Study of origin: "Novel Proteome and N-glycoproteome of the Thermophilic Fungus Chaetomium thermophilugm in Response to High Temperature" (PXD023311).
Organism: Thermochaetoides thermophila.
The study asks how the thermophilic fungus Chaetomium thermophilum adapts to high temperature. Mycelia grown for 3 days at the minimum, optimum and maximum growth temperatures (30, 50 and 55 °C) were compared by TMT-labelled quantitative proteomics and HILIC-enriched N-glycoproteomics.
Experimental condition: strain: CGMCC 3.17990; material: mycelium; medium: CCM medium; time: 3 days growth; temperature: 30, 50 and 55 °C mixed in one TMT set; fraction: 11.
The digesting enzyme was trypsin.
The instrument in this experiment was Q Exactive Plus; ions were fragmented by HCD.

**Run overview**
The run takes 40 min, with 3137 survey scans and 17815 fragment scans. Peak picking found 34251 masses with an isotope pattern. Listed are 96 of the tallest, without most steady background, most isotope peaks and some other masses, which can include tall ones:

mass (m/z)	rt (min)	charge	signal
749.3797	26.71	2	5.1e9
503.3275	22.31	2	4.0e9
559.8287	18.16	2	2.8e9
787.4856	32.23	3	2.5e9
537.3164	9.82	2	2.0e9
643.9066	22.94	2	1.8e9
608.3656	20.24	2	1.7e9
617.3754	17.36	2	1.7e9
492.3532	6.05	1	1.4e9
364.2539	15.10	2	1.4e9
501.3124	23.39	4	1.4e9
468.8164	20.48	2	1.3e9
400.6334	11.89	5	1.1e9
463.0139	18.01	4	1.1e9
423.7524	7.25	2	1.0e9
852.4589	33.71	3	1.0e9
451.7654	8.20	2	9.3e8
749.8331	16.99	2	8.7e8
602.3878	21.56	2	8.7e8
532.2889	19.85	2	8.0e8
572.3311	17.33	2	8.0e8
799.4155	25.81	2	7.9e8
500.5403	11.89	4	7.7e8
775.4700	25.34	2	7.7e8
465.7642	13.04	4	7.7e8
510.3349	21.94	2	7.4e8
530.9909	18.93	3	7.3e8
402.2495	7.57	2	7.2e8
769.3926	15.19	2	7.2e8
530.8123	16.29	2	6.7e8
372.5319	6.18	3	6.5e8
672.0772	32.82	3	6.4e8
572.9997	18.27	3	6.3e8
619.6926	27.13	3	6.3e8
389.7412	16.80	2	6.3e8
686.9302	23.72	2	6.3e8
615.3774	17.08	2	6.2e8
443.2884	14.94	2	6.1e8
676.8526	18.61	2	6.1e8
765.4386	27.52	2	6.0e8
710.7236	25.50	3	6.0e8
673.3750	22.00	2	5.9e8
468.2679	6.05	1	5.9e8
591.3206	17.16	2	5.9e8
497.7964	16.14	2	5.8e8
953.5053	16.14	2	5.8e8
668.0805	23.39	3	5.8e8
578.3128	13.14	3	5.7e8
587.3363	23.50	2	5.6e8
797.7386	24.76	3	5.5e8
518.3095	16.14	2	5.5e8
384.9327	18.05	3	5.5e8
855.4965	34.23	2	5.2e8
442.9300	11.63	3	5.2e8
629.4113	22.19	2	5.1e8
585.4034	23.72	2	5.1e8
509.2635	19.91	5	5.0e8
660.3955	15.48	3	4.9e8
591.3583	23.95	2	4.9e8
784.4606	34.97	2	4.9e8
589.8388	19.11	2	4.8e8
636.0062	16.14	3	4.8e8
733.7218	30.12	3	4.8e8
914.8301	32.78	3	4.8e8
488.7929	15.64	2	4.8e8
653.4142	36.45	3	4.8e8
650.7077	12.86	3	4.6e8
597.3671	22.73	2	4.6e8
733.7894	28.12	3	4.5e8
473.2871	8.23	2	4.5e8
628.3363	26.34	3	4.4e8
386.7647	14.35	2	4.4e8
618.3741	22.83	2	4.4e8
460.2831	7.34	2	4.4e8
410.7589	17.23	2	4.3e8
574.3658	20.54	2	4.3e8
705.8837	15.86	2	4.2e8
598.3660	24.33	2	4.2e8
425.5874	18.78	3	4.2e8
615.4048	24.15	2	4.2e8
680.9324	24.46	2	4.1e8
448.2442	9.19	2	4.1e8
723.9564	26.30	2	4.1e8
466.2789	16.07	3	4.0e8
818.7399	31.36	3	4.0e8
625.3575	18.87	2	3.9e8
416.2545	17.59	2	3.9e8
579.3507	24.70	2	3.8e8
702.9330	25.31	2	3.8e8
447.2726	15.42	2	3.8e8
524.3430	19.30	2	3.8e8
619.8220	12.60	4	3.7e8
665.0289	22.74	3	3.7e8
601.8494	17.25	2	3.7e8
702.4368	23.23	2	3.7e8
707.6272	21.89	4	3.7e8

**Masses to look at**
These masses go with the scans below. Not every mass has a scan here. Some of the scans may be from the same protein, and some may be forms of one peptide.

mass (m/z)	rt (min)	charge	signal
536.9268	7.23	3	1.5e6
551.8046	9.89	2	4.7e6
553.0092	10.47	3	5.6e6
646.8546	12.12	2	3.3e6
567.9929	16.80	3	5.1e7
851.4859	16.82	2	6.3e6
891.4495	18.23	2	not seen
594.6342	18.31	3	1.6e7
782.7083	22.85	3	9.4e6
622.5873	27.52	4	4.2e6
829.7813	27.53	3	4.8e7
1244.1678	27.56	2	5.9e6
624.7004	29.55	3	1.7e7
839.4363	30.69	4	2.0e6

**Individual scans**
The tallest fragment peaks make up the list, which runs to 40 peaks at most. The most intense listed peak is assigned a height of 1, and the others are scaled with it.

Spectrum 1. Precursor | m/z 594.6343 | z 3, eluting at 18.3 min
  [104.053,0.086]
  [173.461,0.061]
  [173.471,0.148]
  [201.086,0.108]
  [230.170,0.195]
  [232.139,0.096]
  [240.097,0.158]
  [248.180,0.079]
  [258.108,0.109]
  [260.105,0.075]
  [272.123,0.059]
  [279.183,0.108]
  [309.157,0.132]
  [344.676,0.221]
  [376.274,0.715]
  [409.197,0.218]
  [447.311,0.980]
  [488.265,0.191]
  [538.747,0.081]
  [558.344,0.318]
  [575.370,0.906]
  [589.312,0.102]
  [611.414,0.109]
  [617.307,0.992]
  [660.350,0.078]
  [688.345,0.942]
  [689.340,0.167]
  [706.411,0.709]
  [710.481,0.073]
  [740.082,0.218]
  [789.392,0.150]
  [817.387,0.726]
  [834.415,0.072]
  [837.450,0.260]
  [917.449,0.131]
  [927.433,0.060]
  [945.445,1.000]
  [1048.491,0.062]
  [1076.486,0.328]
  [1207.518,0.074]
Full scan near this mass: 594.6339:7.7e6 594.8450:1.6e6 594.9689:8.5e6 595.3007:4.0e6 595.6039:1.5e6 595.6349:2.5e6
Peak identities:
y1 +K[+229.1629]: 376.274
y2 +A: 447.311
y3 +Q: 575.370
y4 +M: 706.411
y5 +M: 837.450
b3 +[+229.1629]-GSN: 488.265
b4 +E: 617.307
b5 +A: 688.345
b6 +E: 817.387
b7 +Q: 945.445
b8 +M: 1076.486
b9 +M: 1207.518
y3-NH3: 558.344
b7-H2O: 927.433
a4: 589.312
a5: 660.350
a6: 789.392
a7: 917.449
a8: 1048.491
EA internal: 201.086
EQ-H2O internal: 240.097
EQ internal: 258.108
QM internal: 260.105
M immonium: 104.053
intact tag: 230.170
Best match: [+229.1629]-GSNEAEQMMQAK[+229.1629]
Posterior probability: 99%
Other possibilities: nothing close

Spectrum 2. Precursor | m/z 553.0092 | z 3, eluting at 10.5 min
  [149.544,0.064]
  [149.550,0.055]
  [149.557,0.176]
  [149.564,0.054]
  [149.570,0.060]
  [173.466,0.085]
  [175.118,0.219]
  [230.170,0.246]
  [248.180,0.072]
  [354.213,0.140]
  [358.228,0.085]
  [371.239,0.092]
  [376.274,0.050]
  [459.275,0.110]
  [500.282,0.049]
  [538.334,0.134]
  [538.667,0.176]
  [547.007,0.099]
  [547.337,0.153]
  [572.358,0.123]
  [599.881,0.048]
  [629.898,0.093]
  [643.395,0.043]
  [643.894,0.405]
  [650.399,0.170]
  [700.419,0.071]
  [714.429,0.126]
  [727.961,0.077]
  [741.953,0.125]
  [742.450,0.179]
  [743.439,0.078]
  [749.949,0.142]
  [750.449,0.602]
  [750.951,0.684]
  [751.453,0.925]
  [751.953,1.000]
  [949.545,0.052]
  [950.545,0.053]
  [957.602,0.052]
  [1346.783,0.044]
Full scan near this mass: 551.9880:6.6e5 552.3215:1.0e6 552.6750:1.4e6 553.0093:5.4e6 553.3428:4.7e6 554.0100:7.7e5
Peak identities:
y1 +R: 175.118
y3 +PV: 371.239
y6 +TQK[+229.1629]: 957.602
y8^2 +LQ: 599.881
y9^2 +T: 650.399
b1 +[+229.1629]-Q: 358.228
b2 +T: 459.275
b3 +L: 572.358
b4 +Q: 700.419
b7^2 +TQK[+229.1629]: 643.894
b9^2 +PV: 741.953
y3-NH3: 354.213
p-H2O^3: 547.007
p-NH3^3: 547.337
intact tag: 230.170
b9^2 13C: 742.450
Best match: [+229.1629]-QTLQTQK[+229.1629]PVR
Posterior probability: 99%
Other possibilities: nothing close

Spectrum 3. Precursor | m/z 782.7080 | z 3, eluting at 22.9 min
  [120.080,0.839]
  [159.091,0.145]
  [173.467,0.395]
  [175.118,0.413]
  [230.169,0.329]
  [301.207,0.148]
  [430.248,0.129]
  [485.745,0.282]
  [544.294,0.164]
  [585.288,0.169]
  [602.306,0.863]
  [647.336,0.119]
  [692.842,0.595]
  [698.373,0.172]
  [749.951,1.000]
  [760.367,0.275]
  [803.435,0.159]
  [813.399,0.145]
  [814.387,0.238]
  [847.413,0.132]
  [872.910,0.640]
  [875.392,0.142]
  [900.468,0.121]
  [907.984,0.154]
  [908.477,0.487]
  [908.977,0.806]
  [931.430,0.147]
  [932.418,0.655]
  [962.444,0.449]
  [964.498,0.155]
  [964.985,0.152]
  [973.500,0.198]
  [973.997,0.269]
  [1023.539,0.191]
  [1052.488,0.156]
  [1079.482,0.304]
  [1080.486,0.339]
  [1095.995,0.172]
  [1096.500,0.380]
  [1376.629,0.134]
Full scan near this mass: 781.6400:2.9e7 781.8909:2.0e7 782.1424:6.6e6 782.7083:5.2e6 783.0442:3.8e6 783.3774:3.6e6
Peak identities:
y1 +R: 175.118
y5: 602.306
y7 +PD: 814.387
y8^2 +R: 485.745
y11^2 +WID: 692.842
b4: 647.336
b6 +AE: 847.413
b7 +D: 962.444
b10 +WID: 1376.629
b13^2 +RPD: 872.910
W immonium: 159.091
intact tag: 230.169
Best match: [+229.1629]-TC[+57.0215]VGAEDWIDRPDGPLC[+57.0215]R
Posterior probability: 90%
Other possibilities: nothing close

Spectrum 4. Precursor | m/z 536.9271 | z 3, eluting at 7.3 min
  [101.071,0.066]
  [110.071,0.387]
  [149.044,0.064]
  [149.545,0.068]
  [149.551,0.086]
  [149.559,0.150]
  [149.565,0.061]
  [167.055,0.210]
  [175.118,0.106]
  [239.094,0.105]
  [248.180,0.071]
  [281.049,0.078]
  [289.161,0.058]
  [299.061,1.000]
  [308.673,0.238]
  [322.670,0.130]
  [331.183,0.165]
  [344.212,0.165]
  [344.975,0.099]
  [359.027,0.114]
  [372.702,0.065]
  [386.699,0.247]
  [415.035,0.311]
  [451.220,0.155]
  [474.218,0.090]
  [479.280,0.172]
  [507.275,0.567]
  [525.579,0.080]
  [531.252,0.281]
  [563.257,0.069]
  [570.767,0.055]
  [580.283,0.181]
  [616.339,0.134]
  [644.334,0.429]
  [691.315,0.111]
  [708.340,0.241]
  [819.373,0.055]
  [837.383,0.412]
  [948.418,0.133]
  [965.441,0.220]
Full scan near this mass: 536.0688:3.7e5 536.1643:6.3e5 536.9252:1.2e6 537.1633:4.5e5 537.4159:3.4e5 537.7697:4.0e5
Peak identities:
y1 +R: 175.118
y2 +N: 289.161
y4 +QY: 580.283
y5 +Q: 708.340
y6 +E: 837.383
y7 +Q: 965.441
b1 +[+229.1629]-N: 344.212
b2 +Y: 507.275
b3 +H: 644.334
b3^2: 322.670
b4^2 +Q: 386.699
b5^2 +E: 451.220
y4-NH3: 563.257
y5-NH3: 691.315
y6-H2O: 819.373
y7-NH3: 948.418
y7-H2O^2: 474.218
b7-NH3^2: 570.767
a2: 479.280
a3: 616.339
p-NH3^3: 531.252
Q immonium: 101.071
H immonium: 110.071
Best match: [+229.1629]-NYHQEQQYNR
Posterior probability: 99%
Other possibilities: nothing close

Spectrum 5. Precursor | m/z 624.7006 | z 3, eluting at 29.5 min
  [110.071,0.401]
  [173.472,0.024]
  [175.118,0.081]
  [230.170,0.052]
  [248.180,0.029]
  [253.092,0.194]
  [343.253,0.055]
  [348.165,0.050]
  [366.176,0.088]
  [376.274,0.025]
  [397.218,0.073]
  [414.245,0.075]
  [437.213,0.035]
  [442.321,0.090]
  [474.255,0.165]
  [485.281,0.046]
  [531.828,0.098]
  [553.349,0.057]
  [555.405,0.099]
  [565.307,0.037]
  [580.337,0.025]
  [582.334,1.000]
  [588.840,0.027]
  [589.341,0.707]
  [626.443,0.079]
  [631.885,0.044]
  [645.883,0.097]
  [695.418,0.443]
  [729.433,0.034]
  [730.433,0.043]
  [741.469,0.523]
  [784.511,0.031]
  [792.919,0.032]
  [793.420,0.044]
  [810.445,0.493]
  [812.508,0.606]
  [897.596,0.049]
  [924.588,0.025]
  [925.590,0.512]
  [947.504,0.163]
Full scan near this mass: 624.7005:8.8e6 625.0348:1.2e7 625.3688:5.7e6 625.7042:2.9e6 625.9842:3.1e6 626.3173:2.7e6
Peak identities:
y1 +R: 175.118
y4 +PAA: 414.245
y5 +A: 485.281
y6 +P: 582.334
y7 +L: 695.418
y8 +D: 810.445
y9 +H: 947.504
y9^2: 474.255
b1 +[+229.1629]-L: 343.253
b2 +V: 442.321
b3 +L: 555.405
b4 +A: 626.443
b5 +D: 741.469
b6 +A: 812.508
b7 +L: 925.590
b8^2 +H: 531.828
b9^2 +D: 589.341
b10^2 +L: 645.883
y4-NH3: 397.218
y6-NH3: 565.307
y8-NH3: 793.420
b9-H2O^2: 580.337
a6: 784.511
a7: 897.596
HD internal: 253.092
LHD internal: 366.176
DALH internal: 437.213
H immonium: 110.071
intact tag: 230.170
Best match: [+229.1629]-LVLADALHDLPAPAAR
Posterior probability: 99%
Other possibilities: nothing close

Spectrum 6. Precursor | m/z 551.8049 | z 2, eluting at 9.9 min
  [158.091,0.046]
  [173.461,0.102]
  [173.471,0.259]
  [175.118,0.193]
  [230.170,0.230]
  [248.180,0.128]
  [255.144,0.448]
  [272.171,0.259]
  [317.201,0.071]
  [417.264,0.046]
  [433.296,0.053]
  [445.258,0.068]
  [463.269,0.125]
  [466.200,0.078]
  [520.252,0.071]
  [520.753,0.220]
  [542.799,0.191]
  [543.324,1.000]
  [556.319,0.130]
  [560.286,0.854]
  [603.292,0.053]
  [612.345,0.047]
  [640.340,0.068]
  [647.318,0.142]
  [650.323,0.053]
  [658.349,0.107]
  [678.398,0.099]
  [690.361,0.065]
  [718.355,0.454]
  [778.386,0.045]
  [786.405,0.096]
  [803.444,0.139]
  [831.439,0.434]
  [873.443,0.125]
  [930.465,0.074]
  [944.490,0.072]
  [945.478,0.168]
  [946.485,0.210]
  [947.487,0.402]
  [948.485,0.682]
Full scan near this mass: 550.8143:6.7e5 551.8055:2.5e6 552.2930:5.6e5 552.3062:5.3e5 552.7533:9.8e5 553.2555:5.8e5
Peak identities:
y1 +R: 175.118
y2 +P: 272.171
y5 +SAI: 543.324
y6 +N[+0.9840]: 658.349
y8 +GA: 786.405
b1 +[+229.1629]-S: 317.201
b3 +GA: 445.258
b4 +N[+0.9840]: 560.286
b5 +S: 647.318
b6 +A: 718.355
b7 +I: 831.439
y1-NH3: 158.091
y2-NH3: 255.144
y6-H2O: 640.340
a3: 417.264
a6: 690.361
a7: 803.444
p-H2O^2: 542.799
intact tag: 230.170
Best match: [+229.1629]-SGAN[+0.9840]SAIPR
Posterior probability: 99%
Other possibilities: nothing close

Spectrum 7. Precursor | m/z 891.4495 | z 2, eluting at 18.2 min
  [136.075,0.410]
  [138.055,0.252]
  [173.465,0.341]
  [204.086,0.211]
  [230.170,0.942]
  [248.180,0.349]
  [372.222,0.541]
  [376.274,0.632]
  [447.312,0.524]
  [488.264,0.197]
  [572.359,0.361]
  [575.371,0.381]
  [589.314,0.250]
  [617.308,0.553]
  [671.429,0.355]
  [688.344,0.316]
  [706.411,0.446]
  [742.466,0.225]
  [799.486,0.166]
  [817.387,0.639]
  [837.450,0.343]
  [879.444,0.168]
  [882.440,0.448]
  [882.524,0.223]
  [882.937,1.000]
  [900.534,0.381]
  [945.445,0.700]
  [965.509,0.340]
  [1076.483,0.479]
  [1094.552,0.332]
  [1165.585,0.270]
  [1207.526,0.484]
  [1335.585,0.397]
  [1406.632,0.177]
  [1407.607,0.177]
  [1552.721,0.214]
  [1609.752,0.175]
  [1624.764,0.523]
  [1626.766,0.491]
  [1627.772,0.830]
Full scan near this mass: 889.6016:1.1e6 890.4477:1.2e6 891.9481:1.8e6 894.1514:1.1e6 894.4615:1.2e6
Same neutral mass as scan 1, in a different charge state and at about the same time. The peaks in common include scan 1's b7, b8, b9, y1, y2, y3, y4 and y5.
Peak identities:
y1 +K[+229.1629]: 376.274
y2 +A: 447.312
y3 +Q: 575.371
y4 +M: 706.411
y5 +M: 837.450
y6 +Q: 965.509
y7 +E: 1094.552
y8 +A: 1165.585
b3 +[+229.1629]-GSN: 488.264
b4 +E: 617.308
b5 +A: 688.344
b6 +E: 817.387
b7 +Q: 945.445
b8 +M: 1076.483
b9 +M: 1207.526
b10 +Q: 1335.585
b11 +A: 1406.632
a4: 589.314
p-H2O^2: 882.440
p-NH3^2: 882.937
intact tag: 230.170
Best match: [+229.1629]-GSNEAEQMMQAK[+229.1629]
Posterior probability: 99%
Other possibilities: nothing close

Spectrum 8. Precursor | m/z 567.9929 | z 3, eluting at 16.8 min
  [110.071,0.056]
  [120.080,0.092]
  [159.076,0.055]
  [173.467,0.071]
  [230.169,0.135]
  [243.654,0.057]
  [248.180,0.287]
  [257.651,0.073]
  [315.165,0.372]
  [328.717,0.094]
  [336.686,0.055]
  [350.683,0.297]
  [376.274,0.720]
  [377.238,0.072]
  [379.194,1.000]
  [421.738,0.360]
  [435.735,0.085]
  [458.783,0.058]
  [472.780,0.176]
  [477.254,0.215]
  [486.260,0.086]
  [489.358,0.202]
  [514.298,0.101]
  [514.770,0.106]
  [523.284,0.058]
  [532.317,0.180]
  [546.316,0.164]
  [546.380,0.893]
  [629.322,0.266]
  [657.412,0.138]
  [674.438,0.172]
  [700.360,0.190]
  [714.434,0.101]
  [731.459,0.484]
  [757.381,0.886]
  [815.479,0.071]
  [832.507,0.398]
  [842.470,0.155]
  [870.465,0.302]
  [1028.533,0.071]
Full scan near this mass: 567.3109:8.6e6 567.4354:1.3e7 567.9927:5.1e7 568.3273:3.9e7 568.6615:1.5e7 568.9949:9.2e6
Peak identities:
y1 +K[+229.1629]: 376.274
y2 +I: 489.358
y3 +G: 546.380
y4 +Q: 674.438
y5 +G: 731.459
y6 +T: 832.507
b1 +[+229.1629]-F: 377.238
b2 +H: 514.298
b2^2: 257.651
b3 +D: 629.322
b3^2: 315.165
b4 +A: 700.360
b4^2: 350.683
b5 +G: 757.381
b5^2: 379.194
b6 +I: 870.465
b6^2: 435.735
b7^2 +T: 486.260
b8 +G: 1028.533
b8^2: 514.770
y4-NH3: 657.412
y5-NH3: 714.434
y6-NH3: 815.479
b7-H2O^2: 477.254
a6: 842.470
TG internal: 159.076
H immonium: 110.071
F immonium: 120.080
intact tag: 230.169
Best match: [+229.1629]-FHDAGITGQGIK[+229.1629]
Posterior probability: 99%
Other possibilities: nothing close

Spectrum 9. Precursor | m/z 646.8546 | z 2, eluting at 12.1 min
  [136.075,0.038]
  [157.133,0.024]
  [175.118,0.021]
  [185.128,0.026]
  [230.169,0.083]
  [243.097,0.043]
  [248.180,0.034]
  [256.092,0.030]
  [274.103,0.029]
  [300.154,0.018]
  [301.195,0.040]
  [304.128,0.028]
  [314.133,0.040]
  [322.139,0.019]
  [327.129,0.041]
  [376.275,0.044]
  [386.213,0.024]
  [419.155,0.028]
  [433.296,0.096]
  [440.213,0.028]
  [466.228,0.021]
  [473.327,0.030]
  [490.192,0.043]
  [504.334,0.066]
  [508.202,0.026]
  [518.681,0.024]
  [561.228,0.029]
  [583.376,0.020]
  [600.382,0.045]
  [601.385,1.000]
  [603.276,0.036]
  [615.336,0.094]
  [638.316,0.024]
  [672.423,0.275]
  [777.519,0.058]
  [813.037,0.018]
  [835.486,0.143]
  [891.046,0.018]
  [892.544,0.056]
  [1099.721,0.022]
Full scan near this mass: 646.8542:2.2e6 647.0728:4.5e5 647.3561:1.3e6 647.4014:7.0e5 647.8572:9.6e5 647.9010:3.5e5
Peak identities:
y1 +K[+229.1629]: 376.275
y2 +G: 433.296
y3 +A: 504.334
y4 +P: 601.385
y5 +A: 672.423
y6 +Y: 835.486
b2 +LA: 185.128
b3 +D: 300.154
y4-H2O: 583.376
b5-H2O: 440.213
b6-H2O: 603.276
a2: 157.133
DGT-H2O internal: 256.092
DGT internal: 274.103
GTY-H2O internal: 304.128
GTY internal: 322.139
Y immonium: 136.075
intact tag: 230.169
Best match: LADGTYAPAGK[+229.1629]
Posterior probability: 99%
Other possibilities: nothing close

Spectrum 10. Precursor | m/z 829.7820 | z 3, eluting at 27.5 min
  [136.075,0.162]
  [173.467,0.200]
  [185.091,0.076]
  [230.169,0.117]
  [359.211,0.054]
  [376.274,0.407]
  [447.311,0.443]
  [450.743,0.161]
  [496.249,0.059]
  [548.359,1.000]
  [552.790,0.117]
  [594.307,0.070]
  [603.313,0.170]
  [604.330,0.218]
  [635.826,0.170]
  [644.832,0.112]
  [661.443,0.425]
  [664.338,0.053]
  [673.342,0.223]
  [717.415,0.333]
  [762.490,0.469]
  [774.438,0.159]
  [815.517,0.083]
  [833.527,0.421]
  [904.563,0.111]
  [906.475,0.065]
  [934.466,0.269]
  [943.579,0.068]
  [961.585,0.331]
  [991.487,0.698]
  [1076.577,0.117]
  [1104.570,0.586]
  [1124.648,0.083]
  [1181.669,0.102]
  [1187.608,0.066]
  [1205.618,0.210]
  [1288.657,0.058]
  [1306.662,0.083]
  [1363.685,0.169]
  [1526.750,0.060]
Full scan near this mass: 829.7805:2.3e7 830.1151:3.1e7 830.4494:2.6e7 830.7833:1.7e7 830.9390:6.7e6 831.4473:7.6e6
Peak identities:
y1 +K[+229.1629]: 376.274
y2 +A: 447.311
y3 +T: 548.359
y4 +I: 661.443
y5 +T: 762.490
y6 +A: 833.527
y7 +A: 904.563
y8 +G: 961.585
y9 +Y: 1124.648
y10 +G: 1181.669
b3 +[+229.1629]-TC[+57.0215]L: 604.330
b4 +L: 717.415
b5 +G: 774.438
b6 +C[+57.0215]: 934.466
b7 +G: 991.487
b8 +I: 1104.570
b9 +T: 1205.618
b10 +T: 1306.662
b11 +G: 1363.685
b12 +Y: 1526.750
y6-H2O: 815.517
y8-H2O: 943.579
b9-H2O: 1187.608
b10-H2O: 1288.657
a6: 906.475
a8: 1076.577
Y immonium: 136.075
intact tag: 230.169
Best match: [+229.1629]-TC[+57.0215]LLGC[+57.0215]GITTGYGAATITAK[+229.1629]
Posterior probability: 99%
Other possibilities: nothing close

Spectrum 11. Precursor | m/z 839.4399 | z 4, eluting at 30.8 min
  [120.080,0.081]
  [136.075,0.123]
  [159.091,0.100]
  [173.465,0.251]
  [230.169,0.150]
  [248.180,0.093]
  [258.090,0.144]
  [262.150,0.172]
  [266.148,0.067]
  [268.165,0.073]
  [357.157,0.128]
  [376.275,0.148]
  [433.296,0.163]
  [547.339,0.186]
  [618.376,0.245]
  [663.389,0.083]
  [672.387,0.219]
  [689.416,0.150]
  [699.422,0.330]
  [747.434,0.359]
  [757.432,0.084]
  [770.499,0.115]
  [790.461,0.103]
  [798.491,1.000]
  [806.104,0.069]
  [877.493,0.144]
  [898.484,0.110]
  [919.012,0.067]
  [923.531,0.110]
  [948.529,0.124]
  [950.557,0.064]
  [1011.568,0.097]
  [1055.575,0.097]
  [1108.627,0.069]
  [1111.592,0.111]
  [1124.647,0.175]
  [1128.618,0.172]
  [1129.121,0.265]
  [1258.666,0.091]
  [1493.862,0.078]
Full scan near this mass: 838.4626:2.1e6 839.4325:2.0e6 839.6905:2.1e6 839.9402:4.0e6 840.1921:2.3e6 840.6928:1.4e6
Peak identities:
y1 +K[+229.1629]: 376.275
y2 +G: 433.296
y3 +N: 547.339
y4 +A: 618.376
y5 +A: 689.416
y6 +T: 790.461
y7 +S: 877.493
y8 +A: 948.529
y9 +Y: 1111.592
y10 +F: 1258.666
b5: 699.422
b6 +V: 798.491
b8 +PC[+57.0215]: 1055.575
y5-NH3: 672.387
a6: 770.499
PC[+57.0215] internal: 258.090
VPC[+57.0215] internal: 357.157
F immonium: 120.080
Y immonium: 136.075
intact tag: 230.169
Best match: [+229.1629]-IVEAGVPC[+57.0215]VVSAGNDGATGIFYASTAANGK[+229.1629]
Posterior probability: 90%
Other possibilities: nothing close

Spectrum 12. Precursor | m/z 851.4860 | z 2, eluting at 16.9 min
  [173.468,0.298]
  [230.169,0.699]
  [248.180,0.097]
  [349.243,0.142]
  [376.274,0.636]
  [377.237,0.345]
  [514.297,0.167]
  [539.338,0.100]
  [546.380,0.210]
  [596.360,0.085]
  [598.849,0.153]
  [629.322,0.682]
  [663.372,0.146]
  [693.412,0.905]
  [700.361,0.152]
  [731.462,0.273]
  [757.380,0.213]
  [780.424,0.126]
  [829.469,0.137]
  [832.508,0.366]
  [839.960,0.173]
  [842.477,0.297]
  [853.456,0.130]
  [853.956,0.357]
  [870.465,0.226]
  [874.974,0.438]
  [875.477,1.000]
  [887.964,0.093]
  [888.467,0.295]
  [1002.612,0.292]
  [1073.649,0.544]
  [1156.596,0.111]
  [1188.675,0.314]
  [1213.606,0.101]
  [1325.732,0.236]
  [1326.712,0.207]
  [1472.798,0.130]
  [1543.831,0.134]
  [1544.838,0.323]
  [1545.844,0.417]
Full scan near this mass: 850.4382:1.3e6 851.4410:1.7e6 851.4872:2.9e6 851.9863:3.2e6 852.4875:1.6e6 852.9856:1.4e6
The same neutral mass as scan 8, in a different charge state and at about the same time. Recurring here: that scan's b3, b4, b5, b6, y1, y3, y5 and y6.
Peak identities:
y1 +K[+229.1629]: 376.274
y3 +GI: 546.380
y5 +GQ: 731.462
y6 +T: 832.508
y8 +GI: 1002.612
y9 +A: 1073.649
y10 +D: 1188.675
y11 +H: 1325.732
y11^2: 663.372
b1 +[+229.1629]-F: 377.237
b2 +H: 514.297
b3 +D: 629.322
b4 +A: 700.361
b5 +G: 757.380
b6 +I: 870.465
b9 +TGQ: 1156.596
b10 +G: 1213.606
a1: 349.243
p-H2O^2: 842.477
intact tag: 230.169
Best match: [+229.1629]-FHDAGITGQGIK[+229.1629]
Posterior probability: 99%
Other possibilities: nothing close

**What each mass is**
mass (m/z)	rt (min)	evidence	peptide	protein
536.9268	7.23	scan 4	[+229.1629]-NYHQEQQYNR	Uncharacterized protein (G0RYE4)
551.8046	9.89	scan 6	[+229.1629]-SGAN[+0.9840]SAIPR	Uncharacterized protein (G0RYE4)
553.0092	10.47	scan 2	[+229.1629]-QTLQTQK[+229.1629]PVR	Methyltransferase-like protein (G0SAM8)
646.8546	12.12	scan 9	LADGTYAPAGK[+229.1629]	Serine-type endopeptidase-like protein (G0S8P3)
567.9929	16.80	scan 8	[+229.1629]-FHDAGITGQGIK[+229.1629]	Serine-type endopeptidase-like protein (G0S8P3)
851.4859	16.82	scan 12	[+229.1629]-FHDAGITGQGIK[+229.1629]	Serine-type endopeptidase-like protein (G0S8P3)
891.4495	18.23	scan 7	[+229.1629]-GSNEAEQMMQAK[+229.1629]	Uncharacterized protein (G0RYE4)
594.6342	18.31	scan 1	[+229.1629]-GSNEAEQMMQAK[+229.1629]	Uncharacterized protein (G0RYE4)
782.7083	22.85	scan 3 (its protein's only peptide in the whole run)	[+229.1629]-TC[+57.0215]VGAEDWIDRPDGPLC[+57.0215]R	FAD-binding PCMH-type domain-containing protein (G0SH80) (rests on one peptide)
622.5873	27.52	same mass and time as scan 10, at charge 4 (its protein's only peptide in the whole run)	[+229.1629]-TC[+57.0215]LLGC[+57.0215]GITTGYGAATITAK[+229.1629]	S-(hydroxymethyl)glutathione dehydrogenase (G0SDQ6) (rests on one peptide)
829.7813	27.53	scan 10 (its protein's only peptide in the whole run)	[+229.1629]-TC[+57.0215]LLGC[+57.0215]GITTGYGAATITAK[+229.1629]	S-(hydroxymethyl)glutathione dehydrogenase (G0SDQ6) (rests on one peptide)
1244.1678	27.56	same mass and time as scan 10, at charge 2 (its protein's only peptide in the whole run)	[+229.1629]-TC[+57.0215]LLGC[+57.0215]GITTGYGAATITAK[+229.1629]	S-(hydroxymethyl)glutathione dehydrogenase (G0SDQ6) (rests on one peptide)
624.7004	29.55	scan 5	[+229.1629]-LVLADALHDLPAPAAR	Methyltransferase-like protein (G0SAM8)
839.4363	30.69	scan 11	[+229.1629]-IVEAGVPC[+57.0215]VVSAGNDGATGIFYASTAANGK[+229.1629]	Serine-type endopeptidase-like protein (G0S8P3)

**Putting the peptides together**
- Scans 1, 4, 6 and 7: 3 peptides of Uncharacterized protein (CTHT_0006400, G0RYE4, Chaetomium thermophilum). These scans cover residues 28-36, 129-140 and 153-162 of its 424 residues.
- Scans 2 and 5: 2 peptides of Methyltransferase-like protein (CTHT_0042840, G0SAM8, Chaetomium thermophilum). These scans cover residues 138-147 and 354-369 of its 495 residues.
- Scans 8, 9, 11 and 12: 3 peptides of Serine-type endopeptidase-like protein (CTHT_0039850, G0S8P3, Chaetomium thermophilum). These scans cover residues 145-156, 292-321 and 849-859 of its 919 residues.